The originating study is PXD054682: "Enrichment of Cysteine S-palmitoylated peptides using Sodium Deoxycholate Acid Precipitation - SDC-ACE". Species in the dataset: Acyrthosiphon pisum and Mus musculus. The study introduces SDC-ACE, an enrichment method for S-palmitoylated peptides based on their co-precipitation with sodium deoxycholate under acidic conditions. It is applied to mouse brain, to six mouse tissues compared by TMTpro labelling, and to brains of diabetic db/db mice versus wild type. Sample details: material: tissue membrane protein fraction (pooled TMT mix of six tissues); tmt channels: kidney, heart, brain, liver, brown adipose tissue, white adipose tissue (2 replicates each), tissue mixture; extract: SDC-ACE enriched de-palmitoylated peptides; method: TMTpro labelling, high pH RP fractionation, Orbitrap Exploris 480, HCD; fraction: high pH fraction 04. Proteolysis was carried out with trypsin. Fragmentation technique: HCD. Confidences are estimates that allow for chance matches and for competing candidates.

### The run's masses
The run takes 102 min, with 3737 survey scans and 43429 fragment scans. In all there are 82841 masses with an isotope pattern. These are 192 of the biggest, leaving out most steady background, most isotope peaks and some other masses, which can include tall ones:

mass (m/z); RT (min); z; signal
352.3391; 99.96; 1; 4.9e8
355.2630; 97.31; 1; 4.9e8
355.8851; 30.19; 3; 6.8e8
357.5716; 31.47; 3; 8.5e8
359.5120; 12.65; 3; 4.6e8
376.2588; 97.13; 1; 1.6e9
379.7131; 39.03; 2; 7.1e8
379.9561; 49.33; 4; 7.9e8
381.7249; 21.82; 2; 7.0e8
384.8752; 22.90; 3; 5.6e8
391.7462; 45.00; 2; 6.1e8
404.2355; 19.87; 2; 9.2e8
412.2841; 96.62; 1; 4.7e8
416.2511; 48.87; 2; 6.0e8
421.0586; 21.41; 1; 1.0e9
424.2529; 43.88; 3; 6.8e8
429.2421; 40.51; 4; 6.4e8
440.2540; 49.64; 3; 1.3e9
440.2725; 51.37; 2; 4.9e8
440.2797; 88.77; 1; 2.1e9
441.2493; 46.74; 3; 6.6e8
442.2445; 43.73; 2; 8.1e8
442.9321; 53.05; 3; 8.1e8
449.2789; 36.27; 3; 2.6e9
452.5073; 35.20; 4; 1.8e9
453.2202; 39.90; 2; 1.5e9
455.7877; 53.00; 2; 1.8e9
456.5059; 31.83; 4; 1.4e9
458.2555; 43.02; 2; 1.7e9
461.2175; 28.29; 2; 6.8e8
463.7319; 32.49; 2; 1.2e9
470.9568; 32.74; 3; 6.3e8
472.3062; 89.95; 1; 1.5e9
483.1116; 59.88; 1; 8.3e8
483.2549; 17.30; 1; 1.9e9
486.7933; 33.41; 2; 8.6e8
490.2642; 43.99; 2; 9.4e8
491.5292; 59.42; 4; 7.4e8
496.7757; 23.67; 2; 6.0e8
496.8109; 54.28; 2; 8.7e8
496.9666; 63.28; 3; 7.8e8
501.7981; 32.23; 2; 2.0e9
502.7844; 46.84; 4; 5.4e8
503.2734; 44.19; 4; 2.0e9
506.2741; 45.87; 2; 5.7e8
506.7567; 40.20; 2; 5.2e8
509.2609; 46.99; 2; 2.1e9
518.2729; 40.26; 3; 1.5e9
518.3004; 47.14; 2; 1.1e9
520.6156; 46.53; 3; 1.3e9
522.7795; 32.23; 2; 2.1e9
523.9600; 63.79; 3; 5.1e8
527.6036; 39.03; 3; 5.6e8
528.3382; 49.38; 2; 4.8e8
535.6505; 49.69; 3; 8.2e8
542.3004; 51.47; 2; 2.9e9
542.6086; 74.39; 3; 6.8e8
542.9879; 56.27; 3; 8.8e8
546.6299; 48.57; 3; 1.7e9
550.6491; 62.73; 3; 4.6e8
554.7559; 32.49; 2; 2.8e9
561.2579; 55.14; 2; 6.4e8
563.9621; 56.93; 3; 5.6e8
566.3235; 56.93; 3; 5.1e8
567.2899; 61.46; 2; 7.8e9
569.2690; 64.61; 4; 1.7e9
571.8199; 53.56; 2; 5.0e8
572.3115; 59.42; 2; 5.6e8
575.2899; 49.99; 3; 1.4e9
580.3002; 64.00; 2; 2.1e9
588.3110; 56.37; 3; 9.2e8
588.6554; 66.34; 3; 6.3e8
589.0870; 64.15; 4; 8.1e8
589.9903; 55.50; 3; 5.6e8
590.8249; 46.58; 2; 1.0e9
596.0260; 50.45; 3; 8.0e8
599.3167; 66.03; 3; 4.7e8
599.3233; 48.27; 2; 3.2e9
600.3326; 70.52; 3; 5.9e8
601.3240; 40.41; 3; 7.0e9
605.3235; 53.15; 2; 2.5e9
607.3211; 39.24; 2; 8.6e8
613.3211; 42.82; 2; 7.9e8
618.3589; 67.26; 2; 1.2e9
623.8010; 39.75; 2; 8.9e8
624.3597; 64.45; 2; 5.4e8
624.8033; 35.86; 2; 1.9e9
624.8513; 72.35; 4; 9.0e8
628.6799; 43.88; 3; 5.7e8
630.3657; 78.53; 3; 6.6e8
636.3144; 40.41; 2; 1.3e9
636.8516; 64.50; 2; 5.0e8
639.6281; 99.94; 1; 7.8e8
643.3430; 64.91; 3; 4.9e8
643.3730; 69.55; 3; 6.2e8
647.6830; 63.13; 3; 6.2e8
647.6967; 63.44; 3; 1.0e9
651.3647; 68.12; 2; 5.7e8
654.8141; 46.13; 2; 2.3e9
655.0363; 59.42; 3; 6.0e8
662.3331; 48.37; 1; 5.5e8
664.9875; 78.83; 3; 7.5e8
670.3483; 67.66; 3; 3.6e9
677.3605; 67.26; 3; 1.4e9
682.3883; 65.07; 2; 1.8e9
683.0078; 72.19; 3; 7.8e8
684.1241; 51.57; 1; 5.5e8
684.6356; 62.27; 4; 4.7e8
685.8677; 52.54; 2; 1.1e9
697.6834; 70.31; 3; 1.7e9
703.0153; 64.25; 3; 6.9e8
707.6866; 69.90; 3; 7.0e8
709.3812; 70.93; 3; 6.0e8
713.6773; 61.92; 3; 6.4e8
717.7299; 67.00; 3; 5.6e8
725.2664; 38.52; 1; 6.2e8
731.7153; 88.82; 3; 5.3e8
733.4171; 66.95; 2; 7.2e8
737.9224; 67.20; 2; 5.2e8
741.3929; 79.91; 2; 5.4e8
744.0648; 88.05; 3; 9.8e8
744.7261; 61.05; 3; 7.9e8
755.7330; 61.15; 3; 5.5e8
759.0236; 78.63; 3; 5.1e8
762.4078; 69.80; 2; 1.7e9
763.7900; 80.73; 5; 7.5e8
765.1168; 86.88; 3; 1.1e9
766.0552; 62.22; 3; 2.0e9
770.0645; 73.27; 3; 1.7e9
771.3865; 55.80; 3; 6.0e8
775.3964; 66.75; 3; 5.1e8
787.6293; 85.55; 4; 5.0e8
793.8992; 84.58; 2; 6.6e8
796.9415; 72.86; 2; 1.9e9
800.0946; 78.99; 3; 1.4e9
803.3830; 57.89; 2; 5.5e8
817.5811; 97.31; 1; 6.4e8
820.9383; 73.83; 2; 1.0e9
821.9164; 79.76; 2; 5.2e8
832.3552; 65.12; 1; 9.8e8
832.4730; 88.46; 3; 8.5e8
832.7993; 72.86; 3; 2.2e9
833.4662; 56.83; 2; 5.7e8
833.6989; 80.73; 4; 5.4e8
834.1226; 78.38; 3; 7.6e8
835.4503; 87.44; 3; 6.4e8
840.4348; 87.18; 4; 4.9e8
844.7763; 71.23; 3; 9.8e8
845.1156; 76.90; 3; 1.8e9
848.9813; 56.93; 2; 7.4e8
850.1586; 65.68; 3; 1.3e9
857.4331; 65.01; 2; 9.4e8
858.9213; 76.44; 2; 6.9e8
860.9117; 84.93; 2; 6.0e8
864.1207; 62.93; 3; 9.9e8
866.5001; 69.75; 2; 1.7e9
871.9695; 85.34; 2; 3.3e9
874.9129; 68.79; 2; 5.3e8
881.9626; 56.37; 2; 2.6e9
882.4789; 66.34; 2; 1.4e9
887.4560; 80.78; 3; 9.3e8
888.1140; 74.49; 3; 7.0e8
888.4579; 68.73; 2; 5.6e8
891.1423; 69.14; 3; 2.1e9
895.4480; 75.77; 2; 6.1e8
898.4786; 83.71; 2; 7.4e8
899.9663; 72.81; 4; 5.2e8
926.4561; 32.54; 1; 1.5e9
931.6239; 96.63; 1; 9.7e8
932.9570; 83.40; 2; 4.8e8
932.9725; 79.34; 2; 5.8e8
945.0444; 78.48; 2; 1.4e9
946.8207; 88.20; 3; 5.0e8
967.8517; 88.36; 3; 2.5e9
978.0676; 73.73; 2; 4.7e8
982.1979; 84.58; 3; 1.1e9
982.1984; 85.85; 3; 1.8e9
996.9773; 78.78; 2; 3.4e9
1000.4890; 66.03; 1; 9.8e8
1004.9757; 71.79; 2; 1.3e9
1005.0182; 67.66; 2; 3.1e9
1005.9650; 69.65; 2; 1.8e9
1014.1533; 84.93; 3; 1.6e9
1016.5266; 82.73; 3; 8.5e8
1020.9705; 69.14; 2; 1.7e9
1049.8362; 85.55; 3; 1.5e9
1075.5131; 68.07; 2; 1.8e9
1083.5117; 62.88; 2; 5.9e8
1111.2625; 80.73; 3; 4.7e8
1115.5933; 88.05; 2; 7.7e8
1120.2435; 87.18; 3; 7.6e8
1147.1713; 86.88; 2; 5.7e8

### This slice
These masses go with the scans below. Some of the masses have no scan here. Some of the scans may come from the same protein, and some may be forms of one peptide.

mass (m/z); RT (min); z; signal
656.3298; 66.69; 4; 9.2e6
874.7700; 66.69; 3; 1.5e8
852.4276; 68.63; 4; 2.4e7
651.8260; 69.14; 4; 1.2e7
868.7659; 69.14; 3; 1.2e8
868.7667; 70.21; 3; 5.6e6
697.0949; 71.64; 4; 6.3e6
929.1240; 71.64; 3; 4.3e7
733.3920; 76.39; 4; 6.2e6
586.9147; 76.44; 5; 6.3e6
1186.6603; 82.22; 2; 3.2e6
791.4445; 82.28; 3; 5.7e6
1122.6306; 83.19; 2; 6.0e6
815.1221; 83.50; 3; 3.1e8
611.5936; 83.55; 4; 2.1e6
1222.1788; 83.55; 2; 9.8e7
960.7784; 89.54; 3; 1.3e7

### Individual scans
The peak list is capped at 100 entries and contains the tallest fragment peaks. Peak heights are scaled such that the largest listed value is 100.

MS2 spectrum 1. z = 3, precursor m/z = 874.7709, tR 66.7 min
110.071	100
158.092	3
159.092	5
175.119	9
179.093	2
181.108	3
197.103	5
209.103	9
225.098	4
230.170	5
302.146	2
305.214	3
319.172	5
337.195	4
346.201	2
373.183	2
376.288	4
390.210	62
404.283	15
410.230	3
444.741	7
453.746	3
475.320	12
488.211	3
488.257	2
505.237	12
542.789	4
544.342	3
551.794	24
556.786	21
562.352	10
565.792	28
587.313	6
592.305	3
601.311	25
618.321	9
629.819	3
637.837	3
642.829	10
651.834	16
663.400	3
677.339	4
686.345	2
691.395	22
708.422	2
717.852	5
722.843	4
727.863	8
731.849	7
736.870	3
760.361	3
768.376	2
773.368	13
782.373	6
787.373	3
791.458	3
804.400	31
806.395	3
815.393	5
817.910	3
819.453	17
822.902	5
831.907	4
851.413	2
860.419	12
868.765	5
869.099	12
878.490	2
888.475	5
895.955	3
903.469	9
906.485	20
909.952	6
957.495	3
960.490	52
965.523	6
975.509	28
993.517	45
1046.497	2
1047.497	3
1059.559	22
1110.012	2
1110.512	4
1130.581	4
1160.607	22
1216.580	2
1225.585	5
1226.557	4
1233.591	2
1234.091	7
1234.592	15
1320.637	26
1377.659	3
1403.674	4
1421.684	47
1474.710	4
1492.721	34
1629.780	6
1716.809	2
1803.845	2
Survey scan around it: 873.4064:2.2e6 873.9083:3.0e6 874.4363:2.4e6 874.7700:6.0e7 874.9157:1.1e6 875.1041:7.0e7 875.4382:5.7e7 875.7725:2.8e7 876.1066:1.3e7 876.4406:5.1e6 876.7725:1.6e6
Peptide matches:
- [TMTpro]-VASEQSSHATC[Carbamidomethyl]TVGVWIDAGSR | 0.99
From: Cytochrome b-c1 complex subunit 1, mitochondrial (Uqcrc1, Q9CZ13)
Ions assigned:
immonium H: 110.07
y1-NH3: 158.09
immonium W: 159.09
y1: 175.12
int. HA-CO: 181.11
int. SH-CO: 197.10
int. HA: 209.10
int. SH: 225.10
y3-NH3: 302.15
tag ion: 305.21
y3: 319.17
y4-NH3: 373.18
a1: 376.29
y4: 390.21
b1: 404.28
b2: 475.32
y5-NH3: 488.21
y5: 505.24
b3-H2O: 544.34
b8-H2O²⁺: 556.79
b3: 562.35
b8²⁺: 565.79
b9-H2O²⁺: 592.31
b9²⁺: 601.31
y6: 618.32
b10-H2O²⁺: 642.83
b10²⁺: 651.83
a4: 663.40
b4: 691.40
b11-H2O²⁺: 722.84
b11²⁺: 731.85
b12-H2O²⁺: 773.37
b12²⁺: 782.37
y7-NH3: 787.37
a5: 791.46
y7: 804.40
y15-H2O²⁺: 806.40
y15²⁺: 815.39
b5: 819.45
b13-H2O²⁺: 822.90
b13²⁺: 831.91
b14-H2O²⁺: 851.41
b14²⁺: 860.42
p-H2O³⁺: 868.77
p-NH3³⁺: 869.10
a6: 878.49
b6-H2O: 888.48
y8: 903.47
b6: 906.49
b15²⁺: 909.95
y9: 960.49
a7: 965.52
b7-H2O: 975.51
b7: 993.52
y10: 1059.56
y21²⁺: 1110.01
y21²⁺+i: 1110.51
b8: 1130.58
y11: 1160.61
y12: 1320.64
y13-H2O: 1403.67
y13: 1421.68
y14-H2O: 1474.71
y14: 1492.72
y15: 1629.78
y16: 1716.81
y17: 1803.85

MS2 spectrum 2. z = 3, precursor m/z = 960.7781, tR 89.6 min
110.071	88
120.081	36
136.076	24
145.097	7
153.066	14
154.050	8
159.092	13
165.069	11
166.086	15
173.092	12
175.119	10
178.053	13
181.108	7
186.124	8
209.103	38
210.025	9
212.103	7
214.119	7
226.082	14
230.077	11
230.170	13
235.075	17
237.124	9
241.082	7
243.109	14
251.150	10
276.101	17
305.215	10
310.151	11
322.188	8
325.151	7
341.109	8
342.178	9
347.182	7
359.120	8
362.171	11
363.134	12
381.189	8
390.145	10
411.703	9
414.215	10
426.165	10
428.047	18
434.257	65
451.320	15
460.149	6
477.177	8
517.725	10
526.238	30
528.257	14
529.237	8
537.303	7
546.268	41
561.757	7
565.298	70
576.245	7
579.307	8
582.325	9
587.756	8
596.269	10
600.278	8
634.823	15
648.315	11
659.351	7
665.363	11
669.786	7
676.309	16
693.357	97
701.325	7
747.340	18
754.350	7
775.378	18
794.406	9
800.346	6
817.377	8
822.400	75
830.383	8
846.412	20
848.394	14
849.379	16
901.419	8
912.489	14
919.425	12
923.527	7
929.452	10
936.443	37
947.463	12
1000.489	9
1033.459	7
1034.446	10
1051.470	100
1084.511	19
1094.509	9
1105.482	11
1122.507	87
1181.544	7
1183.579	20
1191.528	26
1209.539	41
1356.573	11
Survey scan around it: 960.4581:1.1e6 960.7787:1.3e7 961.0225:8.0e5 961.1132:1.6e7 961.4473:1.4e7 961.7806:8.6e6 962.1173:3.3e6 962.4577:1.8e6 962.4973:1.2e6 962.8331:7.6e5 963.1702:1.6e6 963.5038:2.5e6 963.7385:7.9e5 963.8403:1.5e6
Peptide matches:
- [TMTpro]-EMQENDASM[Oxidation]QNVVFDYLHATAF | 0.99
From: Cytochrome b-c1 complex subunit 1, mitochondrial (Uqcrc1, Q9CZ13)
Ions assigned:
immonium H: 110.07
immonium F: 120.08
immonium Y: 136.08
int. AT-CO: 145.10
y1: 166.09
int. AT: 173.09
int. HA-CO: 181.11
int. NV-CO: 186.12
int. HA: 209.10
int. NV: 214.12
int. ND: 230.08
int. SM[Oxidation]: 235.08
y2: 237.12
int. QN: 243.11
int. LH: 251.15
int. M[Oxidation]Q: 276.10
tag ion: 305.22
int. HAT: 310.15
int. LHA: 322.19
int. END-H2O: 341.11
int. QNV: 342.18
int. END: 359.12
int. VFD: 362.17
int. SM[Oxidation]Q: 363.13
int. HATA: 381.19
int. M[Oxidation]QN: 390.15
int. YLH: 414.22
int. FDY: 426.17
b1: 434.26
int. SM[Oxidation]QN: 477.18
y5-H2O: 528.26
int. DYLH: 529.24
a2: 537.30
y5: 546.27
b2: 565.30
y6: 659.35
a3: 665.36
b3: 693.36
a4: 794.41
b4: 822.40
b5: 936.44
b6-H2O: 1033.46
b6-NH3: 1034.45
b6: 1051.47
y9: 1084.51
a7: 1094.51
b7-NH3: 1105.48
b7: 1122.51
a8: 1181.54
y10: 1183.58
b8-H2O: 1191.53
b8: 1209.54
b9: 1356.57

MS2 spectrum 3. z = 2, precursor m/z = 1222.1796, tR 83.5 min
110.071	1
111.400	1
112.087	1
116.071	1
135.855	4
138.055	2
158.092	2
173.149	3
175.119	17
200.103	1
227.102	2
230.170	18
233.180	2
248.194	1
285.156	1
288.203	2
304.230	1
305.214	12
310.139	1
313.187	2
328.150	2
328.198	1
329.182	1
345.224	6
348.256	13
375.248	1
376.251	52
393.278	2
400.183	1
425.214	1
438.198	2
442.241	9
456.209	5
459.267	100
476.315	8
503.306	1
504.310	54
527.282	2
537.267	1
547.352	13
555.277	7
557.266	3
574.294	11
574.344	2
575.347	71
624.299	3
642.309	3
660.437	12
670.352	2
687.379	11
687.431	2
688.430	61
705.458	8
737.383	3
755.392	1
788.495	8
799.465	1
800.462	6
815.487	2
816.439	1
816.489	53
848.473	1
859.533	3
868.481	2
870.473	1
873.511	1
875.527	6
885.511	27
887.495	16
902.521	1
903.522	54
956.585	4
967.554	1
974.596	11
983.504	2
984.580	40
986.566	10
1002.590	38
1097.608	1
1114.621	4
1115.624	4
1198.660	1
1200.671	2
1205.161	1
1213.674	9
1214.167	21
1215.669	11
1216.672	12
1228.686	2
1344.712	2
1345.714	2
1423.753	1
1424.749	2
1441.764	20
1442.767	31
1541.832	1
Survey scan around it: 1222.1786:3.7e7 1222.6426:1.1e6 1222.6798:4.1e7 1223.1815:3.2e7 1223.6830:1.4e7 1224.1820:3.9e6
Peptide matches:
- [TMTpro]-AQALQSVPETQVSILDNGLR | 0.99
From: Cytochrome b-c1 complex subunit 1, mitochondrial (Uqcrc1, Q9CZ13)
Ions assigned:
immonium R-NH3: 112.09
y1-NH3: 158.09
y1: 175.12
int. QA: 200.10
int. PE: 227.10
int. NGL: 285.16
y2: 288.20
tag ion: 305.21
int. PET-H2O: 310.14
int. QAL: 313.19
int. PET: 328.15
y3-NH3: 328.20
int. LQS: 329.18
y3: 345.22
a1: 348.26
b1: 376.25
int. LDNG: 400.18
y4-NH3: 442.24
int. PETQ: 456.21
y4: 459.27
a2: 476.32
b2: 504.31
a3: 547.35
int. PETQV: 555.28
y5-NH3: 557.27
y5: 574.29
b3: 575.35
int. PETQVS: 642.31
a4: 660.44
y6-NH3: 670.35
y6: 687.38
b4: 688.43
a5: 788.50
b5-NH3: 799.47
y7: 800.46
b5: 816.49
y8-NH3: 870.47
a6: 875.53
b6-H2O: 885.51
y8: 887.50
b6: 903.52
a7: 974.60
b7-H2O: 984.58
y9: 986.57
b7: 1002.59
y10: 1114.62
y10+i: 1115.62
p-NH3²⁺: 1213.67
p-NH3²⁺+i: 1214.17
y11: 1215.67
y11+i: 1216.67
b9: 1228.69
y12: 1344.71
y12+i: 1345.71
y13-H2O: 1423.75
y13-NH3: 1424.75
y13: 1441.76
y13+i: 1442.77

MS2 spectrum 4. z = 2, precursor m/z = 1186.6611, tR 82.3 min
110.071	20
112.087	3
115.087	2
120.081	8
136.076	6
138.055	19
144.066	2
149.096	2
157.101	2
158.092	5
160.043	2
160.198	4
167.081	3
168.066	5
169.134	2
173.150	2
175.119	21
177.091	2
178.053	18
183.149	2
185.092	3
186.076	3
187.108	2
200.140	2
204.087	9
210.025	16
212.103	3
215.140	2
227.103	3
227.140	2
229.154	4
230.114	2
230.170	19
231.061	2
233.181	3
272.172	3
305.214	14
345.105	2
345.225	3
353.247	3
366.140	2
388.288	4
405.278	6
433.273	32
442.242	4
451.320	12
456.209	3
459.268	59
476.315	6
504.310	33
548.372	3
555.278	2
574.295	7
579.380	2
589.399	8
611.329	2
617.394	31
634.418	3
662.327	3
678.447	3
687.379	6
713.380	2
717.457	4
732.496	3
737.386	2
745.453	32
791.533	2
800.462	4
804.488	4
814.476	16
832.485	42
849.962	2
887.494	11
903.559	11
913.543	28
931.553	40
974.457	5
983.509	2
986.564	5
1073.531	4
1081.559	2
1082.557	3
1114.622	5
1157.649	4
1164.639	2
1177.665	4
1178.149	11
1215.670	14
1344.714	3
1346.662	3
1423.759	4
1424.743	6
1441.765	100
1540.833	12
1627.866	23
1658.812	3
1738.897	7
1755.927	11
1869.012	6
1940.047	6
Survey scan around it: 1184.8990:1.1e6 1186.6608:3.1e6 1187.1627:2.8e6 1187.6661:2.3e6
Against scan 3, the neutral mass is about 71.04 Da lighter. Shared peaks include that scan's y6, y7, y8, y9, y10, y11, y12 and y13. Moved by the same mass: scan 3's b2 to 433.27 (b1 here), b3 to 504.31 (b2 here), b4 to 617.39 (b3 here), b5 to 745.45 (b4 here), b6 to 832.49 (b5 here).
Peptide matches:
- [TMTpro]-QALQSVPETQVSILDNGLR | 0.99
From: Cytochrome b-c1 complex subunit 1, mitochondrial (Uqcrc1, Q9CZ13)
Ions assigned:
immonium R-NH3: 112.09
y1-NH3: 158.09
y1: 175.12
int. SV: 187.11
int. TQ-H2O: 212.10
int. PE: 227.10
int. TQ: 230.11
tag ion: 305.21
y3: 345.23
a1: 405.28
b1: 433.27
y4-NH3: 442.24
int. PETQ: 456.21
y4: 459.27
a2: 476.32
b2: 504.31
int. PETQV: 555.28
y5: 574.30
a3: 589.40
b3: 617.39
y6: 687.38
a4: 717.46
b4: 745.45
y7: 800.46
a5: 804.49
b5-H2O: 814.48
b5: 832.49
y8: 887.49
a6: 903.56
b6-H2O: 913.54
b6: 931.55
y9: 986.56
y10: 1114.62
b8: 1157.65
p-H2O²⁺: 1177.67
p-NH3²⁺: 1178.15
y11: 1215.67
y12: 1344.71
y13-H2O: 1423.76
y13-NH3: 1424.74
y13: 1441.77
y14: 1540.83
y15: 1627.87
y16-NH3: 1738.90
y16: 1755.93
y17: 1869.01
y18: 1940.05

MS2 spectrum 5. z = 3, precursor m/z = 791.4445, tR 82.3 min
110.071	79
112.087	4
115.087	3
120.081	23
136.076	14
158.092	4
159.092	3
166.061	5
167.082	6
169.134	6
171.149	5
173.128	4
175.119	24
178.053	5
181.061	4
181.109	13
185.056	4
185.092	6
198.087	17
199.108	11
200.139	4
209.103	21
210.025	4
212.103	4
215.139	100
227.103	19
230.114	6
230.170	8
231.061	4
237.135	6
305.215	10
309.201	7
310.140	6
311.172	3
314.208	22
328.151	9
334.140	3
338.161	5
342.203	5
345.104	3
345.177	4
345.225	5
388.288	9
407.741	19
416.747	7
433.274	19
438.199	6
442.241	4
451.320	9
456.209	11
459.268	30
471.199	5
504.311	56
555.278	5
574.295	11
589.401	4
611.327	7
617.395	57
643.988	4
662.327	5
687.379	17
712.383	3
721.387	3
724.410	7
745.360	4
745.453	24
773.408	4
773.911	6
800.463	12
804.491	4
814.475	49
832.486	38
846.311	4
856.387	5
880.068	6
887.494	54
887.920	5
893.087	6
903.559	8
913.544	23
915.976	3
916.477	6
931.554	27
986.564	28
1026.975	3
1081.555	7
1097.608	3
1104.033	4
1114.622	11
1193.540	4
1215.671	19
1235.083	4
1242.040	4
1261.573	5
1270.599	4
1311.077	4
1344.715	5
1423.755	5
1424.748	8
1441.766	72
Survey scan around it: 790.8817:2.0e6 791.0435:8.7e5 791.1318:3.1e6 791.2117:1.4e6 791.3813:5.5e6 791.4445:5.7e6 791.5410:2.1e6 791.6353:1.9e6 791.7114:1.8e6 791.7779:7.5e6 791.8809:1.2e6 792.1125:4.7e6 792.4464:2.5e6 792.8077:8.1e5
Same neutral mass as scan 4, at another charge and at about the same time. The peaks in common include scan 4's y6, y7, y8, y9, y10, y11, y12 and y13.
Peptide matches:
- [TMTpro]-QALQSVPETQVSILDNGLR | 0.99
From: Cytochrome b-c1 complex subunit 1, mitochondrial (Uqcrc1, Q9CZ13)
Ions assigned:
immonium R-NH3: 112.09
y1-NH3: 158.09
y1: 175.12
int. PE-CO: 199.11
int. TQ-H2O: 212.10
int. PE: 227.10
int. TQ: 230.11
tag ion: 305.22
int. PET-H2O: 310.14
int. SIL: 314.21
int. PET: 328.15
int. ILD: 342.20
y3: 345.23
b1: 433.27
y4-NH3: 442.24
int. PETQ: 456.21
y4: 459.27
b2: 504.31
int. PETQV: 555.28
y5: 574.30
a3: 589.40
b3: 617.40
y6: 687.38
y13-H2O²⁺: 712.38
y13²⁺: 721.39
b4: 745.45
y7: 800.46
a5: 804.49
b5-H2O: 814.48
b5: 832.49
y8: 887.49
a6: 903.56
b6-H2O: 913.54
b6: 931.55
y9: 986.56
y10: 1114.62
y11: 1215.67
y12: 1344.72
y13-H2O: 1423.76
y13-NH3: 1424.75
y13: 1441.77

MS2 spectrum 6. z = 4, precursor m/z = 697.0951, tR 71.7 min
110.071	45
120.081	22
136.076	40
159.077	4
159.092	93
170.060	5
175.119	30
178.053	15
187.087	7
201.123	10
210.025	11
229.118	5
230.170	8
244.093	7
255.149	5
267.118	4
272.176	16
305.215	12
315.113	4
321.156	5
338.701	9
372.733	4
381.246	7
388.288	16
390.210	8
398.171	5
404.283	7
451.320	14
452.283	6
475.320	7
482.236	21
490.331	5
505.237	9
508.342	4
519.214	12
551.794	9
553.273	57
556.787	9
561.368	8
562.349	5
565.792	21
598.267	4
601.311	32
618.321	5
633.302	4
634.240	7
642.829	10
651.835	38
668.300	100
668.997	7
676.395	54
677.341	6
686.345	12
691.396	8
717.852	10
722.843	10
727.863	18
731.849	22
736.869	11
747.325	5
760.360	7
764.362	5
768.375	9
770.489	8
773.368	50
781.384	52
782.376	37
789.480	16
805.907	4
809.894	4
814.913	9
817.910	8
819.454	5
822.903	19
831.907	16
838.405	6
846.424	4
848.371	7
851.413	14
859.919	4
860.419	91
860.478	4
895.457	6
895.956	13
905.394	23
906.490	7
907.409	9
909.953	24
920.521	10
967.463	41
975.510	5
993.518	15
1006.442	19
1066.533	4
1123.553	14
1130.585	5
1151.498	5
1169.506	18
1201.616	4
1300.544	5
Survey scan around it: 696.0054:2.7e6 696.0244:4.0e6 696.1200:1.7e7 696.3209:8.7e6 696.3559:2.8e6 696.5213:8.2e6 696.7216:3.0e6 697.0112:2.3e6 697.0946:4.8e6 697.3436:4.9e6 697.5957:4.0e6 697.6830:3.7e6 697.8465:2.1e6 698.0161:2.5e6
Against scan 1, the neutral mass is about 163.06 Da heavier. The peaks in common include scan 1's b8²⁺, b9²⁺, b10²⁺, b11²⁺, b12²⁺, b13²⁺, b14²⁺ and b15²⁺. Moved by the same mass: scan 1's y3 to 482.24 (y4 here), y4 to 553.27 (y5 here), y5 to 668.30 (y6 here), y6 to 781.38 (y7 here), y7 to 967.46 (y8 here).
Peptide matches:
- [TMTpro]-VASEQSSHATC[Carbamidomethyl]TVGVWIDAGSRY | 0.99
From: Cytochrome b-c1 complex subunit 1, mitochondrial (Uqcrc1, Q9CZ13)
Ions assigned:
immonium H: 110.07
immonium Y: 136.08
int. AS: 159.08
immonium W: 159.09
int. TV: 201.12
int. ID: 229.12
int. DAG: 244.09
tag ion: 305.22
y2-NH3: 321.16
b1: 404.28
b2: 475.32
y4: 482.24
y5: 553.27
b8-H2O²⁺: 556.79
b3: 562.35
b8²⁺: 565.79
b9²⁺: 601.31
b10-H2O²⁺: 642.83
b10²⁺: 651.84
y6: 668.30
b4: 691.40
b11-H2O²⁺: 722.84
b11²⁺: 731.85
y7-NH3: 764.36
b12-H2O²⁺: 773.37
y7: 781.38
b12²⁺: 782.38
b5: 819.45
b13-H2O²⁺: 822.90
b13²⁺: 831.91
b14-H2O²⁺: 851.41
b14²⁺: 860.42
b6: 906.49
b15²⁺: 909.95
y8: 967.46
b7-H2O: 975.51
b7: 993.52
y9: 1066.53
y10: 1123.55
b8: 1130.59
b9: 1201.62

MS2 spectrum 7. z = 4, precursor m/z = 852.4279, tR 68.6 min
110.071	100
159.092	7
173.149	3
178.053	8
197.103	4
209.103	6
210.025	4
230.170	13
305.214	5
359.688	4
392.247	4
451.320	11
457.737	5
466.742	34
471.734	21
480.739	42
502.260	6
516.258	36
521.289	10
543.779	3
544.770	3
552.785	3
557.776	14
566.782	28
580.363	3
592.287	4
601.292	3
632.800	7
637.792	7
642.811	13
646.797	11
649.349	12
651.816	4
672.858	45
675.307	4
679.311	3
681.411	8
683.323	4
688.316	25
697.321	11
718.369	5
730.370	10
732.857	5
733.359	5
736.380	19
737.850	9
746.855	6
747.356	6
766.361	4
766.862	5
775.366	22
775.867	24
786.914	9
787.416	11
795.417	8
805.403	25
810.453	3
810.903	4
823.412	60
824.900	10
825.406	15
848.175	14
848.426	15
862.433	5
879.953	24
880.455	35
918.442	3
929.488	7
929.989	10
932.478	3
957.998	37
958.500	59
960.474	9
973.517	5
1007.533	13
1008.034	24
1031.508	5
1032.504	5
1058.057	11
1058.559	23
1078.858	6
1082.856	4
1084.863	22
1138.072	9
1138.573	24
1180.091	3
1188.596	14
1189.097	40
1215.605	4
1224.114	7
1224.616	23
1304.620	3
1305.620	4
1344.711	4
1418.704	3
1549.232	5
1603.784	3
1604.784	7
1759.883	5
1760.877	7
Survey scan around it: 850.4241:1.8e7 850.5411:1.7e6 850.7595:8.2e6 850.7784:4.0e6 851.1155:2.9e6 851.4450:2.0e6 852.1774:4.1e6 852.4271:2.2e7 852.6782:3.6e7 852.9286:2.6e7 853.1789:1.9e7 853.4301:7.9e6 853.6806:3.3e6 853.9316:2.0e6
Peptide matches:
- [TMTpro]-SEQSSHATC[Carbamidomethyl]TVGVWIDAGSRYETEK[TMTpro] | 0.99
From: Cytochrome b-c1 complex subunit 1, mitochondrial (Uqcrc1, Q9CZ13)
Ions assigned:
immonium H: 110.07
immonium W: 159.09
int. HA: 209.10
tag ion: 305.21
b1: 392.25
y1: 451.32
b6-H2O²⁺: 471.73
b6²⁺: 480.74
b7²⁺: 516.26
b2: 521.29
b8-H2O²⁺: 557.78
b8²⁺: 566.78
y2: 580.36
b9-H2O²⁺: 637.79
b9²⁺: 646.80
b3: 649.35
y9²⁺: 672.86
y3: 681.41
b10-H2O²⁺: 688.32
b10²⁺: 697.32
b4-H2O: 718.37
y10²⁺: 730.37
b4: 736.38
b11-H2O²⁺: 737.85
b11²⁺: 746.86
b11²⁺+i: 747.36
b12-H2O²⁺: 766.36
b12-H2O²⁺+i: 766.86
b12²⁺: 775.37
b12²⁺+i: 775.87
y11²⁺: 786.91
y11²⁺+i: 787.42
a5: 795.42
b5-H2O: 805.40
y4: 810.45
b5: 823.41
b13²⁺: 824.90
b13²⁺+i: 825.41
p-NH3⁴⁺: 848.18
p-NH3⁴⁺+i: 848.43
y12²⁺: 879.95
y12²⁺+i: 880.46
y13²⁺: 929.49
y13²⁺+i: 929.99
a6: 932.48
y14²⁺: 958.00
y14²⁺+i: 958.50
b6: 960.47
y5: 973.52
y15²⁺: 1007.53
y15²⁺+i: 1008.03
b7: 1031.51
b7+i: 1032.50
y16²⁺: 1058.06
y16²⁺+i: 1058.56
y17²⁺: 1138.07
y17²⁺+i: 1138.57
y18-NH3²⁺: 1180.09
y18²⁺: 1188.60
y18²⁺+i: 1189.10
y19-NH3²⁺: 1215.61
y19²⁺: 1224.11
y9: 1344.71

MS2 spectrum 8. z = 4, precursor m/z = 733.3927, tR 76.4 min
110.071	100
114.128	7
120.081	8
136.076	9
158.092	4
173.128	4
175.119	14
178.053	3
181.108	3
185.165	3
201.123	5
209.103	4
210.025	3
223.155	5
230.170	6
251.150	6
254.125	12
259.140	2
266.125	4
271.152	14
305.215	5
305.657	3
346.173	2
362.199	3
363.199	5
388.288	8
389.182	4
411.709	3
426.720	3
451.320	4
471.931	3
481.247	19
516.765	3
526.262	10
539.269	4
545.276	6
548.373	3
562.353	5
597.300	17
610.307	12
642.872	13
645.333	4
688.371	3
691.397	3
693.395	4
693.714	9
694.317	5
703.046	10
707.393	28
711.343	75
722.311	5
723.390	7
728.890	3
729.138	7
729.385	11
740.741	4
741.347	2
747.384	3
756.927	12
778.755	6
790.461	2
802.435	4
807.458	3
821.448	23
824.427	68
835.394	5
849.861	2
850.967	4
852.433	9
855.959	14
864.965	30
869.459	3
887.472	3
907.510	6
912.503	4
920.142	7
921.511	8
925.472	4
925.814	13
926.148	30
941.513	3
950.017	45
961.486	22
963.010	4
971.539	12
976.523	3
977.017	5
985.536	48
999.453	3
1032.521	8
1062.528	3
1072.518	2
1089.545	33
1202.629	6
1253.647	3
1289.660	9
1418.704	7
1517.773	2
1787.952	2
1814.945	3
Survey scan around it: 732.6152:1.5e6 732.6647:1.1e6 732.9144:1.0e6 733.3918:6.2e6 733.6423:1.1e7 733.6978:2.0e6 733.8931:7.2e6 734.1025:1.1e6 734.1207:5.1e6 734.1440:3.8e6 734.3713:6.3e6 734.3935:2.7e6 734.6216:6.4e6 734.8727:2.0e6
Peptide matches:
- NRPGNALEK[TMTpro]EVESIGAHLNAYSTR | 0.99
From: Cytochrome b-c1 complex subunit 1, mitochondrial (Uqcrc1, Q9CZ13)
Ions assigned:
immonium H: 110.07
immonium Y: 136.08
y1-NH3: 158.09
int. SI-CO: 173.13
y1: 175.12
int. AH-CO: 181.11
int. SI: 201.12
int. AH: 209.10
int. HL-CO: 223.16
int. HL: 251.15
b2-NH3: 254.13
y2-NH3: 259.14
int. GAH: 266.13
b2: 271.15
tag ion: 305.22
b6²⁺: 305.66
y3-NH3: 346.17
b7²⁺: 362.20
y3: 363.20
b8²⁺: 426.72
b10³⁺: 471.93
y8²⁺: 481.25
y9²⁺: 516.77
y4: 526.26
b5: 539.27
y10²⁺: 545.28
int. EK[TMTpro]: 562.35
y5: 597.30
b6: 610.31
b9²⁺: 642.87
y12²⁺: 645.33
int. EK[TMTpro]E: 691.40
y16³⁺: 693.71
y6-NH3: 694.32
b17³⁺: 703.05
b10²⁺: 707.39
y6: 711.34
b7: 723.39
p-H2O⁴⁺: 728.89
p-NH3⁴⁺: 729.14
p-NH3⁴⁺+i: 729.39
b18³⁺: 740.74
b11²⁺: 756.93
b19³⁺: 778.76
int. EK[TMTpro]EV: 790.46
b20³⁺: 802.44
b12²⁺: 821.45
y7: 824.43
b8: 852.43
b13-H2O²⁺: 855.96
b13²⁺: 864.97
y22³⁺: 887.47
b14-H2O²⁺: 912.50
b14²⁺: 921.51
b15-NH3²⁺: 941.51
b15²⁺: 950.02
y8: 961.49
b16-H2O²⁺: 976.52
b16-NH3²⁺: 977.02
b16²⁺: 985.54
y9: 1032.52
y10-NH3: 1072.52
y10: 1089.55
y11: 1202.63
y12: 1289.66
y13: 1418.70
y14: 1517.77

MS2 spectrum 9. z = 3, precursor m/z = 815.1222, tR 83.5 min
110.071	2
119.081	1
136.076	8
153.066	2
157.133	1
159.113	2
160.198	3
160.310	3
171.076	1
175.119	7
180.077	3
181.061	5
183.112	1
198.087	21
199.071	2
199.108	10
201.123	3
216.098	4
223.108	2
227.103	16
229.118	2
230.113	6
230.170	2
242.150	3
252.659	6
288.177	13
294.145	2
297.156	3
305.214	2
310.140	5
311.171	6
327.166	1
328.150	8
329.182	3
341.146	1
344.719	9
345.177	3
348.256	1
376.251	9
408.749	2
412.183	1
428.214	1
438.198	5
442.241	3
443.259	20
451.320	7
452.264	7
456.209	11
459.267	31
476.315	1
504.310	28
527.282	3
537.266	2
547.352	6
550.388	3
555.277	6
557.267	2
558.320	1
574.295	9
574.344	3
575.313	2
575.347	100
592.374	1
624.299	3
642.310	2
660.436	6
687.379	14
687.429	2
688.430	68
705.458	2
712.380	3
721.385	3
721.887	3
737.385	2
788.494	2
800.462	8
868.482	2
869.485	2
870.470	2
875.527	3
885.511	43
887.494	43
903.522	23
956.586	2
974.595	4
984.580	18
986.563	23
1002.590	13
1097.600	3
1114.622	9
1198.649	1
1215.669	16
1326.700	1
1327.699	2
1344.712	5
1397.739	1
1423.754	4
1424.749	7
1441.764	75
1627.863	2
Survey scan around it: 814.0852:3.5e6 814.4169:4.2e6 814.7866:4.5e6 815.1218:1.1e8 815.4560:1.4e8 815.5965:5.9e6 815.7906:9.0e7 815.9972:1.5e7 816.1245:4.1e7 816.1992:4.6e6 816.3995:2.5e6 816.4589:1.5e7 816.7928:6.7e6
Same neutral mass as scan 3, at another charge and at about the same time. Recurring here: that scan's y6, y7, y8, y9, y10, y11, y12 and y13.
Peptide matches:
- [TMTpro]-AQALQSVPETQVSILDNGLR | 0.99
From: Cytochrome b-c1 complex subunit 1, mitochondrial (Uqcrc1, Q9CZ13)
Ions assigned:
y1: 175.12
int. SI-H2O: 183.11
int. QS-H2O: 198.09
int. PE-CO: 199.11
int. SI: 201.12
int. QS: 216.10
int. PE: 227.10
int. LD: 229.12
int. TQ: 230.11
int. LQ: 242.15
tag ion: 305.21
int. PET-H2O: 310.14
int. LQS-H2O: 311.17
int. PET: 328.15
int. LQS: 329.18
a1: 348.26
b1: 376.25
y4-NH3: 442.24
int. PETQ: 456.21
y4: 459.27
a2: 476.32
b2: 504.31
a3: 547.35
int. PETQV: 555.28
y5-NH3: 557.27
b3-NH3: 558.32
y5: 574.30
b3: 575.35
int. PETQVS: 642.31
a4: 660.44
y6: 687.38
b4: 688.43
y13-H2O²⁺: 712.38
y13²⁺: 721.39
y13²⁺+i: 721.89
y7: 800.46
y8-H2O: 869.49
y8-NH3: 870.47
a6: 875.53
b6-H2O: 885.51
y8: 887.49
b6: 903.52
a7: 974.60
b7-H2O: 984.58
y9: 986.56
b7: 1002.59
y10-NH3: 1097.60
y10: 1114.62
y11-NH3: 1198.65
y11: 1215.67
y12-H2O: 1326.70
y12-H2O+i: 1327.70
y12: 1344.71
y13-H2O: 1423.75
y13-NH3: 1424.75
y13: 1441.76
y15: 1627.86

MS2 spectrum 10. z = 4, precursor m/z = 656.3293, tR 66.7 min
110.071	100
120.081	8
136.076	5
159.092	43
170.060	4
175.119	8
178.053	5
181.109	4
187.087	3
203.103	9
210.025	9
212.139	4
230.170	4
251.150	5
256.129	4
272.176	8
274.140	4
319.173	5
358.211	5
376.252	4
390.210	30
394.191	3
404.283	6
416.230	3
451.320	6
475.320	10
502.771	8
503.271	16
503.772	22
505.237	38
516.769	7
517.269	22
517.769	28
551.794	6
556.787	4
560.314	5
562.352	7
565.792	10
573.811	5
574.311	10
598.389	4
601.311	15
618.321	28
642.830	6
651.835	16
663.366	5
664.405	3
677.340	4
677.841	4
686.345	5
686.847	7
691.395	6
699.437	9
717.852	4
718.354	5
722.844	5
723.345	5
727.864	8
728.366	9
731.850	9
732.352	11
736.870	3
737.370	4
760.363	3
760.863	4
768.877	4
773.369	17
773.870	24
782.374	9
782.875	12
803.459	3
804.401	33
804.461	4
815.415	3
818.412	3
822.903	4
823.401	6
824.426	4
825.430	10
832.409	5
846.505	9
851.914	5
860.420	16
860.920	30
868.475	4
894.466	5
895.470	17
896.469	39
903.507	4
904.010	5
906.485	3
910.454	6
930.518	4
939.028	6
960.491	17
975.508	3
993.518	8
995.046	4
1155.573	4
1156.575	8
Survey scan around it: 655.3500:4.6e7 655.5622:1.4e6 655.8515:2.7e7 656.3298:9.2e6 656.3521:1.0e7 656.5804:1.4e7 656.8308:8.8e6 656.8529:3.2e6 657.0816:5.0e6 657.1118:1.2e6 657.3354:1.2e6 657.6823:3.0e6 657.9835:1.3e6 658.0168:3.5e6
The same neutral mass as scan 1, in a different charge state and at about the same time. Recurring here: that scan's b14²⁺, y1, y3, y4, y5, y6, y7 and y9.
Peptide matches:
- [TMTpro]-VASEQSSHATC[Carbamidomethyl]TVGVWIDAGSR | 0.99
From: Cytochrome b-c1 complex subunit 1, mitochondrial (Uqcrc1, Q9CZ13)
Ions assigned:
immonium H: 110.07
immonium W: 159.09
y1: 175.12
y3: 319.17
y4: 390.21
y7-NH3²⁺: 394.19
b1: 404.28
b2: 475.32
y5: 505.24
b8-H2O²⁺: 556.79
b3: 562.35
b8²⁺: 565.79
b9²⁺: 601.31
y6: 618.32
b10-H2O²⁺: 642.83
b10²⁺: 651.84
b4: 691.40
b11-H2O²⁺: 722.84
b11-H2O²⁺+i: 723.35
b11²⁺: 731.85
b11²⁺+i: 732.35
b12-H2O²⁺: 773.37
b12-H2O²⁺+i: 773.87
b12²⁺: 782.37
b12²⁺+i: 782.88
y7: 804.40
b13-H2O²⁺: 822.90
b13-NH3²⁺: 823.40
b14²⁺: 860.42
b14²⁺+i: 860.92
b6: 906.49
y9: 960.49
b7-H2O: 975.51
b7: 993.52

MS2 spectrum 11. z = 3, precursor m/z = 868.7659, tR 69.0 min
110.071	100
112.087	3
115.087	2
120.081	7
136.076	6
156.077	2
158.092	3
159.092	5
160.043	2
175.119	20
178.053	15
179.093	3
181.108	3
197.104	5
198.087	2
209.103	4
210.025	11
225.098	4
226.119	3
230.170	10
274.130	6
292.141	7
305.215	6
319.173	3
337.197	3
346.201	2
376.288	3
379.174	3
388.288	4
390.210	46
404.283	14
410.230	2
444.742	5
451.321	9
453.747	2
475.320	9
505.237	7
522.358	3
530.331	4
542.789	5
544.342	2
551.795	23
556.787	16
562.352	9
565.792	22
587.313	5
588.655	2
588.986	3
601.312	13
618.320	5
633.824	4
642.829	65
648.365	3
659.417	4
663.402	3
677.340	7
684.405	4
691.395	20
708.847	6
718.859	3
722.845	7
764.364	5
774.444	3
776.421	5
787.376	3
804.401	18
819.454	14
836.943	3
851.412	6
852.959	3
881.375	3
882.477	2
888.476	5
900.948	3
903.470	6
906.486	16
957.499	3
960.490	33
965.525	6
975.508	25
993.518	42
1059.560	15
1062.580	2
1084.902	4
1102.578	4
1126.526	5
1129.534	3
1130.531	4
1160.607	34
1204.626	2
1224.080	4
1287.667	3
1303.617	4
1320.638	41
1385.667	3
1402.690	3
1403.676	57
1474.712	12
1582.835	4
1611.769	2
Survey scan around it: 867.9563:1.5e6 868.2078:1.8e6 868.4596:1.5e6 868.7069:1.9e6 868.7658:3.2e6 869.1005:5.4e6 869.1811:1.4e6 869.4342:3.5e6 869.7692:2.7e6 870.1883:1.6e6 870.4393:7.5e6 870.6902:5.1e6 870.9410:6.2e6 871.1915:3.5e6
Relative to scan 10, the neutral mass is about 18.01 Da lighter. Recurring here: scan 10's b9²⁺, y1, y3, y4, y5, y6, y7 and y9. Shifted by that mass, divided by the ion's charge: that scan's b10²⁺ to 642.83, b11²⁺ to 722.85, b14²⁺ to 851.41.
Peptide matches:
- [TMTpro]-VASEQSSHAT[Dehydrated]C[Carbamidomethyl]TVGVWIDAGSR | 0.90
From: Cytochrome b-c1 complex subunit 1, mitochondrial (Uqcrc1, Q9CZ13)
Ions assigned:
immonium H: 110.07
immonium R-NH3: 112.09
y1-NH3: 158.09
immonium W: 159.09
y1: 175.12
int. HA-CO: 181.11
int. SH-CO: 197.10
int. HA: 209.10
int. SH: 225.10
int. HAT[Dehydrated]-H2O: 274.13
int. HAT[Dehydrated]: 292.14
tag ion: 305.22
y3: 319.17
a1: 376.29
int. SHAT[Dehydrated]: 379.17
y4: 390.21
b1: 404.28
b2: 475.32
y5: 505.24
b3-H2O: 544.34
b8-H2O²⁺: 556.79
b3: 562.35
b8²⁺: 565.79
b9²⁺: 601.31
y6: 618.32
b10-H2O²⁺: 633.82
b10²⁺: 642.83
a4: 663.40
b4: 691.40
b11²⁺: 722.85
b12-H2O²⁺: 764.36
y7-NH3: 787.38
y7: 804.40
b5: 819.45
b14²⁺: 851.41
b6-H2O: 888.48
b15²⁺: 900.95
y8: 903.47
b6: 906.49
y9: 960.49
a7: 965.53
b7-H2O: 975.51
b7: 993.52
y10: 1059.56
y11: 1160.61
y12-NH3: 1303.62
y12: 1320.64
y13-H2O: 1385.67
y13: 1403.68
y14: 1474.71
y15: 1611.77

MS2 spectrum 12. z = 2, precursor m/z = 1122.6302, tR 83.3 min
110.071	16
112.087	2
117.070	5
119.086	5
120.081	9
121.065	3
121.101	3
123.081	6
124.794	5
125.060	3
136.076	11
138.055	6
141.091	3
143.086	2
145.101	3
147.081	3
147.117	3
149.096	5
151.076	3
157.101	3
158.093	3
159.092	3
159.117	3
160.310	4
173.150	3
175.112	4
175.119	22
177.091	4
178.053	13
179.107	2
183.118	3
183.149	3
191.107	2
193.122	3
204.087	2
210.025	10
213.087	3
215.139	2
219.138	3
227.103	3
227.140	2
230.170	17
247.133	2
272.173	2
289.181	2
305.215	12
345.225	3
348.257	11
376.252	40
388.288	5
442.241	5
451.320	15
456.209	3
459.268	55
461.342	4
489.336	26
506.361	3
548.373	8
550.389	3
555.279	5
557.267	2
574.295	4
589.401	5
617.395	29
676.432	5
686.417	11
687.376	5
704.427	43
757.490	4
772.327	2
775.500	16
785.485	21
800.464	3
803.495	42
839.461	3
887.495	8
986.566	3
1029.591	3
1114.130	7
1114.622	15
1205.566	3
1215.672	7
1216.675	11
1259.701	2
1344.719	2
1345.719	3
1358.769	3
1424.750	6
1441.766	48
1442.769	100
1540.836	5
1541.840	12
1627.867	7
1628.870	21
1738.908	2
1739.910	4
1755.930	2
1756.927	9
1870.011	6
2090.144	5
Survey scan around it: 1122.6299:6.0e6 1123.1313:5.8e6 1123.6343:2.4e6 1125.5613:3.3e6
Against scan 4, this peptide measures about 128.06 Da lighter. Recurring here: that scan's y9, y10, y11, y12, y13, y14, y15 and y16. Moved by the same mass: scan 4's b2 to 376.25 (b1 here), b3 to 489.34 (b2 here), b4 to 617.40 (b3 here), b5 to 704.43 (b4 here), b6 to 803.50 (b5 here).
Peptide matches:
- [TMTpro]-ALQSVPETQVSILDNGLR | 0.99
From: Cytochrome b-c1 complex subunit 1, mitochondrial (Uqcrc1, Q9CZ13)
Ions assigned:
immonium R-NH3: 112.09
y1-NH3: 158.09
y1: 175.12
int. PE: 227.10
tag ion: 305.22
y3: 345.23
a1: 348.26
b1: 376.25
y4-NH3: 442.24
int. PETQ: 456.21
y4: 459.27
a2: 461.34
b2: 489.34
int. PETQV: 555.28
y5-NH3: 557.27
y5: 574.30
a3: 589.40
b3: 617.40
a4: 676.43
b4-H2O: 686.42
y6: 687.38
b4: 704.43
a5: 775.50
b5-H2O: 785.49
y7: 800.46
b5: 803.50
y8: 887.50
y9: 986.57
b7: 1029.59
y10: 1114.62
y11: 1215.67
y12: 1344.72
y12+i: 1345.72
y13-NH3: 1424.75
y13: 1441.77
y14: 1540.84
y15: 1627.87
y16-NH3: 1738.91
y16-NH3+i: 1739.91
y16: 1755.93

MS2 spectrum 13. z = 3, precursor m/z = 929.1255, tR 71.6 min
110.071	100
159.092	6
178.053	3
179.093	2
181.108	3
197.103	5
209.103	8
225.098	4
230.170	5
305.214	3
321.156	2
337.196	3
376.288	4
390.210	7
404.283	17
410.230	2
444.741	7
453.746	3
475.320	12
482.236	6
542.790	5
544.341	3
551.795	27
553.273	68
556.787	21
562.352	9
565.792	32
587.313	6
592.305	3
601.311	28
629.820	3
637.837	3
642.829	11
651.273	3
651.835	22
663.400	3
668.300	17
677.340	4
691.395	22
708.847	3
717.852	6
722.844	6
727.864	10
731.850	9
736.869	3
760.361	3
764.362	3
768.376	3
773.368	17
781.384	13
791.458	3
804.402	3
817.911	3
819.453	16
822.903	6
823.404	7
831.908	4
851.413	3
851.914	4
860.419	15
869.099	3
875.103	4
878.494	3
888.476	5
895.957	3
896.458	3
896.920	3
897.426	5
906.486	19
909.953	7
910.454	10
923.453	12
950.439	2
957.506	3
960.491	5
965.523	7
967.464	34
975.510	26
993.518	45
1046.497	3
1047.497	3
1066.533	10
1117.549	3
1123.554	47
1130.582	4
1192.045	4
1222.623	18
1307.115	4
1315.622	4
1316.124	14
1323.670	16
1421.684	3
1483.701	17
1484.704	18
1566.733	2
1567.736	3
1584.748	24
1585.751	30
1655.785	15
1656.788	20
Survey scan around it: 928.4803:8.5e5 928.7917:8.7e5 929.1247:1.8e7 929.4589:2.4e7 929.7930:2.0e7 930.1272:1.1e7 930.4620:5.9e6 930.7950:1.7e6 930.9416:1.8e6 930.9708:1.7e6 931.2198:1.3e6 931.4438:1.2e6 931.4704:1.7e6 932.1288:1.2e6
Same neutral mass as scan 6, at another charge and at about the same time. The peaks in common include scan 6's b15²⁺, y4, y5, y6, y7, y8, y9 and y10.
Peptide matches:
- [TMTpro]-VASEQSSHATC[Carbamidomethyl]TVGVWIDAGSRY | 0.99
From: Cytochrome b-c1 complex subunit 1, mitochondrial (Uqcrc1, Q9CZ13)
Ions assigned:
immonium H: 110.07
immonium W: 159.09
int. HA-CO: 181.11
int. SH-CO: 197.10
int. HA: 209.10
int. SH: 225.10
tag ion: 305.21
y2-NH3: 321.16
a1: 376.29
b1: 404.28
b2: 475.32
y4: 482.24
b3-H2O: 544.34
y5: 553.27
b8-H2O²⁺: 556.79
b3: 562.35
b8²⁺: 565.79
b9-H2O²⁺: 592.31
b9²⁺: 601.31
b10-H2O²⁺: 642.83
y6-NH3: 651.27
b10²⁺: 651.84
a4: 663.40
y6: 668.30
b4: 691.40
b11-H2O²⁺: 722.84
b11²⁺: 731.85
y7-NH3: 764.36
b12-H2O²⁺: 773.37
y7: 781.38
a5: 791.46
b5: 819.45
b13-H2O²⁺: 822.90
b13-H2O²⁺+i: 823.40
b13²⁺: 831.91
b14-H2O²⁺: 851.41
b14-H2O²⁺+i: 851.91
b14²⁺: 860.42
a6: 878.49
b6-H2O: 888.48
y16²⁺: 896.92
y16²⁺+i: 897.43
b6: 906.49
b15²⁺: 909.95
b15²⁺+i: 910.45
p-NH3³⁺: 923.45
y8-NH3: 950.44
a7: 965.52
y8: 967.46
b7-H2O: 975.51
b7: 993.52
y9: 1066.53
y10: 1123.55
b8: 1130.58
y11: 1222.62
y12: 1323.67
y13: 1483.70
y13+i: 1484.70
y14-H2O: 1566.73
y14-H2O+i: 1567.74
y14: 1584.75
y14+i: 1585.75
y15: 1655.79
y15+i: 1656.79

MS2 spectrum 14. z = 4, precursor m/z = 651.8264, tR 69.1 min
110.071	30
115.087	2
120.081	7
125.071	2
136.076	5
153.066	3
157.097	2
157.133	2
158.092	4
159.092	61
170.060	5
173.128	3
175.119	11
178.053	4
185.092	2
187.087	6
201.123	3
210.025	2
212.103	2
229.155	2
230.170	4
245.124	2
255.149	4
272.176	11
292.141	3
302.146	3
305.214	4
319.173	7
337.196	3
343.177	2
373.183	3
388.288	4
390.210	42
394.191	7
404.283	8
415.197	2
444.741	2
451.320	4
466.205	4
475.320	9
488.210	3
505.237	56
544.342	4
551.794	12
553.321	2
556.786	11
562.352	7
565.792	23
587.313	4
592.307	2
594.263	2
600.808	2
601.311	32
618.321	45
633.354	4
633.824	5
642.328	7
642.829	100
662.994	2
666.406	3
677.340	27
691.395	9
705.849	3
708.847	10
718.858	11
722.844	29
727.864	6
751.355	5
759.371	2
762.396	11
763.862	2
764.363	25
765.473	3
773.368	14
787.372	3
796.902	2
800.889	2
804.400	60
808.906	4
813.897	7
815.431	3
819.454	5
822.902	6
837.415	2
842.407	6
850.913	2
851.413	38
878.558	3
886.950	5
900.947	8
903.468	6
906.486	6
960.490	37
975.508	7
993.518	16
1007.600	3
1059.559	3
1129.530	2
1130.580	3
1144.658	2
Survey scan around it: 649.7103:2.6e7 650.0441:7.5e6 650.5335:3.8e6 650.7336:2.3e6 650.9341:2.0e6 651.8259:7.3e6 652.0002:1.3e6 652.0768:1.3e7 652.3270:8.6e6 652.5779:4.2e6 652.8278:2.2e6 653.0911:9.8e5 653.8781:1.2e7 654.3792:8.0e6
The same neutral mass as scan 11, in a different charge state and at about the same time. Shared peaks include scan 11's y3, y4, y5, y6, y7, y8, y9 and y10.
Peptide matches:
- [TMTpro]-VASEQSSHAT[Dehydrated]C[Carbamidomethyl]TVGVWIDAGSR | 0.90
From: Cytochrome b-c1 complex subunit 1, mitochondrial (Uqcrc1, Q9CZ13)
Ions assigned:
immonium H: 110.07
int. VG: 157.10
y1-NH3: 158.09
immonium W: 159.09
int. TV-CO: 173.13
y1: 175.12
int. TV: 201.12
y2-NH3: 245.12
int. HAT[Dehydrated]: 292.14
y3-NH3: 302.15
tag ion: 305.21
y3: 319.17
int. GVW: 343.18
y4-NH3: 373.18
y4: 390.21
y7-NH3²⁺: 394.19
b1: 404.28
int. WID: 415.20
b2: 475.32
y5-NH3: 488.21
y5: 505.24
b3-H2O: 544.34
b8-H2O²⁺: 556.79
b3: 562.35
b8²⁺: 565.79
b9-H2O²⁺: 592.31
b9²⁺: 601.31
y6: 618.32
b10-H2O²⁺: 633.82
b10²⁺: 642.83
b4: 691.40
b11²⁺: 722.84
b12-H2O²⁺: 764.36
b12²⁺: 773.37
y7-NH3: 787.37
y7: 804.40
b13-H2O²⁺: 813.90
b5: 819.45
b13²⁺: 822.90
b14-H2O²⁺: 842.41
b14²⁺: 851.41
b15²⁺: 900.95
y8: 903.47
b6: 906.49
y9: 960.49
b7-H2O: 975.51
b7: 993.52
y10: 1059.56
b8: 1130.58

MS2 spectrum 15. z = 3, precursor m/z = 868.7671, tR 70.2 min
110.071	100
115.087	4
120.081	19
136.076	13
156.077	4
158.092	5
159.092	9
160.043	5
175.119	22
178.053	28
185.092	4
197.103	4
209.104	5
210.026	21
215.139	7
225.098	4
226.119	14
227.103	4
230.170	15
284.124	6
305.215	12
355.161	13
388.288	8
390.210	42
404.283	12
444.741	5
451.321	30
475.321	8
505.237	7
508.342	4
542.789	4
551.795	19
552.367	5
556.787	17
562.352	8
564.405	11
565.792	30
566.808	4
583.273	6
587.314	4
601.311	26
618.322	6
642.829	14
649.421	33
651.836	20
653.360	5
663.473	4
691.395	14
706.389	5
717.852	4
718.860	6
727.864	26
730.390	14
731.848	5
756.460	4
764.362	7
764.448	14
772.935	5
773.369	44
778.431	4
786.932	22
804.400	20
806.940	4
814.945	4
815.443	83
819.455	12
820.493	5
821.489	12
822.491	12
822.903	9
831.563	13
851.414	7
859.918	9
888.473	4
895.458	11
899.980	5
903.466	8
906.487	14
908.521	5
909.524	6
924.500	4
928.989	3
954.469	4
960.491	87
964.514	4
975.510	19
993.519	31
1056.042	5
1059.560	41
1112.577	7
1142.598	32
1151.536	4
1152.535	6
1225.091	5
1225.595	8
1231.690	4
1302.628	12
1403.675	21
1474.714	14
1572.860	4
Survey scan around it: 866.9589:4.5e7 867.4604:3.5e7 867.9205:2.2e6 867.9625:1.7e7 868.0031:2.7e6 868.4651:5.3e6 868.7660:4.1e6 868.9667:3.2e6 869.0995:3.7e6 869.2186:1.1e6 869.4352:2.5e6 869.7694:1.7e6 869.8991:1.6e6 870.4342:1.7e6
Same neutral mass as scan 14, in a different charge state. A modification may sit on another residue here, which would move the fragments between the two sites. The peaks in common include that scan's y1, y4, y5, y6, y7, y8, y9 and y10.
Peptide matches:
- [TMTpro]-VASEQSSHATC[Carbamidomethyl]T[Dehydrated]VGVWIDAGSR | 0.90
From: Cytochrome b-c1 complex subunit 1, mitochondrial (Uqcrc1, Q9CZ13)
Ions assigned:
immonium H: 110.07
y1-NH3: 158.09
immonium W: 159.09
y1: 175.12
int. SH-CO: 197.10
int. HA: 209.10
int. SH: 225.10
tag ion: 305.22
y4: 390.21
b1: 404.28
b2: 475.32
y5: 505.24
b8-H2O²⁺: 556.79
b3: 562.35
b8²⁺: 565.79
b9²⁺: 601.31
y6: 618.32
b10-H2O²⁺: 642.83
b10²⁺: 651.84
b4: 691.40
b11²⁺: 731.85
b12-H2O²⁺: 764.36
b12²⁺: 773.37
y7: 804.40
b5: 819.46
b13²⁺: 822.90
b14²⁺: 851.41
b6-H2O: 888.47
y8: 903.47
b6: 906.49
y9: 960.49
b7-H2O: 975.51
b7: 993.52
y10: 1059.56
b8-H2O: 1112.58
y11: 1142.60
y12: 1302.63
y13: 1403.68
y14: 1474.71

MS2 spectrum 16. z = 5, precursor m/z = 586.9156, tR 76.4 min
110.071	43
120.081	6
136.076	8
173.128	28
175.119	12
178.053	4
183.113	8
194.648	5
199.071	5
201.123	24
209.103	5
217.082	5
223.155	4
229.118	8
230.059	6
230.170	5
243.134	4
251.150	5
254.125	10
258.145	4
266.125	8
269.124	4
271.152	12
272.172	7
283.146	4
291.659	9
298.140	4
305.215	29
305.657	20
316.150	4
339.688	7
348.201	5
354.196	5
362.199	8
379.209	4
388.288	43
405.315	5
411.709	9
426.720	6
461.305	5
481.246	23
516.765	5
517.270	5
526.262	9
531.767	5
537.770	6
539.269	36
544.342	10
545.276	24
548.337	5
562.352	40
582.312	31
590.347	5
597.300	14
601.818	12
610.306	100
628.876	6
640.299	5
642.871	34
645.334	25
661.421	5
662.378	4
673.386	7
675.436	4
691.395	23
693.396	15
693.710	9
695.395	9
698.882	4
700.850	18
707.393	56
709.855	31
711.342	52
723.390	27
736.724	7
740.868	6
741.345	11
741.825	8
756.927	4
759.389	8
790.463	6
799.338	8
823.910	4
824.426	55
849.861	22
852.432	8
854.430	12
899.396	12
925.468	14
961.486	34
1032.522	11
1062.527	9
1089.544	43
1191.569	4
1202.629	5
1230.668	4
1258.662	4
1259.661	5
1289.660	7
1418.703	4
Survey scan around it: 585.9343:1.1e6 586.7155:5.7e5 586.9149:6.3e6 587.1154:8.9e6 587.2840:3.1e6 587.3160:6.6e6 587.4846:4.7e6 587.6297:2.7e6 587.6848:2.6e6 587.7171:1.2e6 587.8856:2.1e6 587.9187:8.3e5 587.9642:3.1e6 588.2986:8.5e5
Same neutral mass as scan 8, at another charge and at about the same time. The peaks in common include that scan's y9²⁺, y10, y10²⁺, y11, y12, y12²⁺, y13 and y16³⁺.
Peptide matches:
- NRPGNALEK[TMTpro]EVESIGAHLNAYSTR | 0.99
From: Cytochrome b-c1 complex subunit 1, mitochondrial (Uqcrc1, Q9CZ13)
Ions assigned:
immonium H: 110.07
immonium Y: 136.08
int. SI-CO: 173.13
y1: 175.12
int. SI-H2O: 183.11
int. ES-H2O: 199.07
int. SI: 201.12
int. AH: 209.10
int. ES: 217.08
int. HL-CO: 223.16
int. EV: 229.12
int. LE: 243.13
int. HL: 251.15
b2-NH3: 254.13
int. SIG: 258.15
int. GAH: 266.13
int. PGN: 269.12
b2: 271.15
int. VES-H2O: 298.14
tag ion: 305.22
b6²⁺: 305.66
int. VES: 316.15
b7²⁺: 362.20
int. IGAH: 379.21
b8²⁺: 426.72
y8²⁺: 481.25
y9²⁺: 516.77
y9²⁺+i: 517.27
y4: 526.26
b5: 539.27
int. EK[TMTpro]-H2O: 544.34
y10²⁺: 545.28
int. EK[TMTpro]: 562.35
a6: 582.31
y5: 597.30
y11²⁺: 601.82
b6: 610.31
b9²⁺: 642.87
y12²⁺: 645.33
int. K[TMTpro]EV: 661.42
int. EK[TMTpro]E-H2O: 673.39
int. LEK[TMTpro]: 675.44
int. EK[TMTpro]E: 691.40
y16³⁺: 693.71
a7: 695.40
b10-NH3²⁺: 698.88
y13-H2O²⁺: 700.85
b10²⁺: 707.39
y13²⁺: 709.86
y6: 711.34
b7: 723.39
y17³⁺: 736.72
b11²⁺: 756.93
y14²⁺: 759.39
int. EK[TMTpro]EV: 790.46
y15²⁺: 823.91
y7: 824.43
b8: 852.43
y8: 961.49
y9: 1032.52
y10: 1089.54
y11: 1202.63
y12: 1289.66
y13: 1418.70

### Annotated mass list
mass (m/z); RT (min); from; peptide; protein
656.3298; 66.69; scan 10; [TMTpro]-VASEQSSHATC[Carbamidomethyl]TVGVWIDAGSR; Uqcrc1
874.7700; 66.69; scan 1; [TMTpro]-VASEQSSHATC[Carbamidomethyl]TVGVWIDAGSR; Uqcrc1
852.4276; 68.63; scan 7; [TMTpro]-SEQSSHATC[Carbamidomethyl]TVGVWIDAGSRYETEK[TMTpro]; Uqcrc1
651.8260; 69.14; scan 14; [TMTpro]-VASEQSSHAT[Dehydrated]C[Carbamidomethyl]TVGVWIDAGSR; Uqcrc1
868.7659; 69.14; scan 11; [TMTpro]-VASEQSSHAT[Dehydrated]C[Carbamidomethyl]TVGVWIDAGSR; Uqcrc1
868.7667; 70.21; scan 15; [TMTpro]-VASEQSSHATC[Carbamidomethyl]T[Dehydrated]VGVWIDAGSR; Uqcrc1
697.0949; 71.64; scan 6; [TMTpro]-VASEQSSHATC[Carbamidomethyl]TVGVWIDAGSRY; Uqcrc1
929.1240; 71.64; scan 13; [TMTpro]-VASEQSSHATC[Carbamidomethyl]TVGVWIDAGSRY; Uqcrc1
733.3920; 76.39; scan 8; NRPGNALEK[TMTpro]EVESIGAHLNAYSTR; Uqcrc1
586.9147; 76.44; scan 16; NRPGNALEK[TMTpro]EVESIGAHLNAYSTR; Uqcrc1
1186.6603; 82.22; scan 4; [TMTpro]-QALQSVPETQVSILDNGLR; Uqcrc1
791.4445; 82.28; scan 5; [TMTpro]-QALQSVPETQVSILDNGLR; Uqcrc1
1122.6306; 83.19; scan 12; [TMTpro]-ALQSVPETQVSILDNGLR; Uqcrc1
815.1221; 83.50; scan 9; [TMTpro]-AQALQSVPETQVSILDNGLR; Uqcrc1
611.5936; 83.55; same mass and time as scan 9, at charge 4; [TMTpro]-AQALQSVPETQVSILDNGLR; Uqcrc1
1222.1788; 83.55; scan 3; [TMTpro]-AQALQSVPETQVSILDNGLR; Uqcrc1
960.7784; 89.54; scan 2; [TMTpro]-EMQENDASM[Oxidation]QNVVFDYLHATAF; Uqcrc1

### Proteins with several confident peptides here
- Scans 1, 2, 3, 4, 5, 6, 7, 8, 9, 10, 11, 12, 13, 14, 15 and 16: 8 peptides of Cytochrome b-c1 complex subunit 1, mitochondrial (Uqcrc1, Q9CZ13). These scans cover residues 39-85, 103-126 and 171-192 of its 480 residues.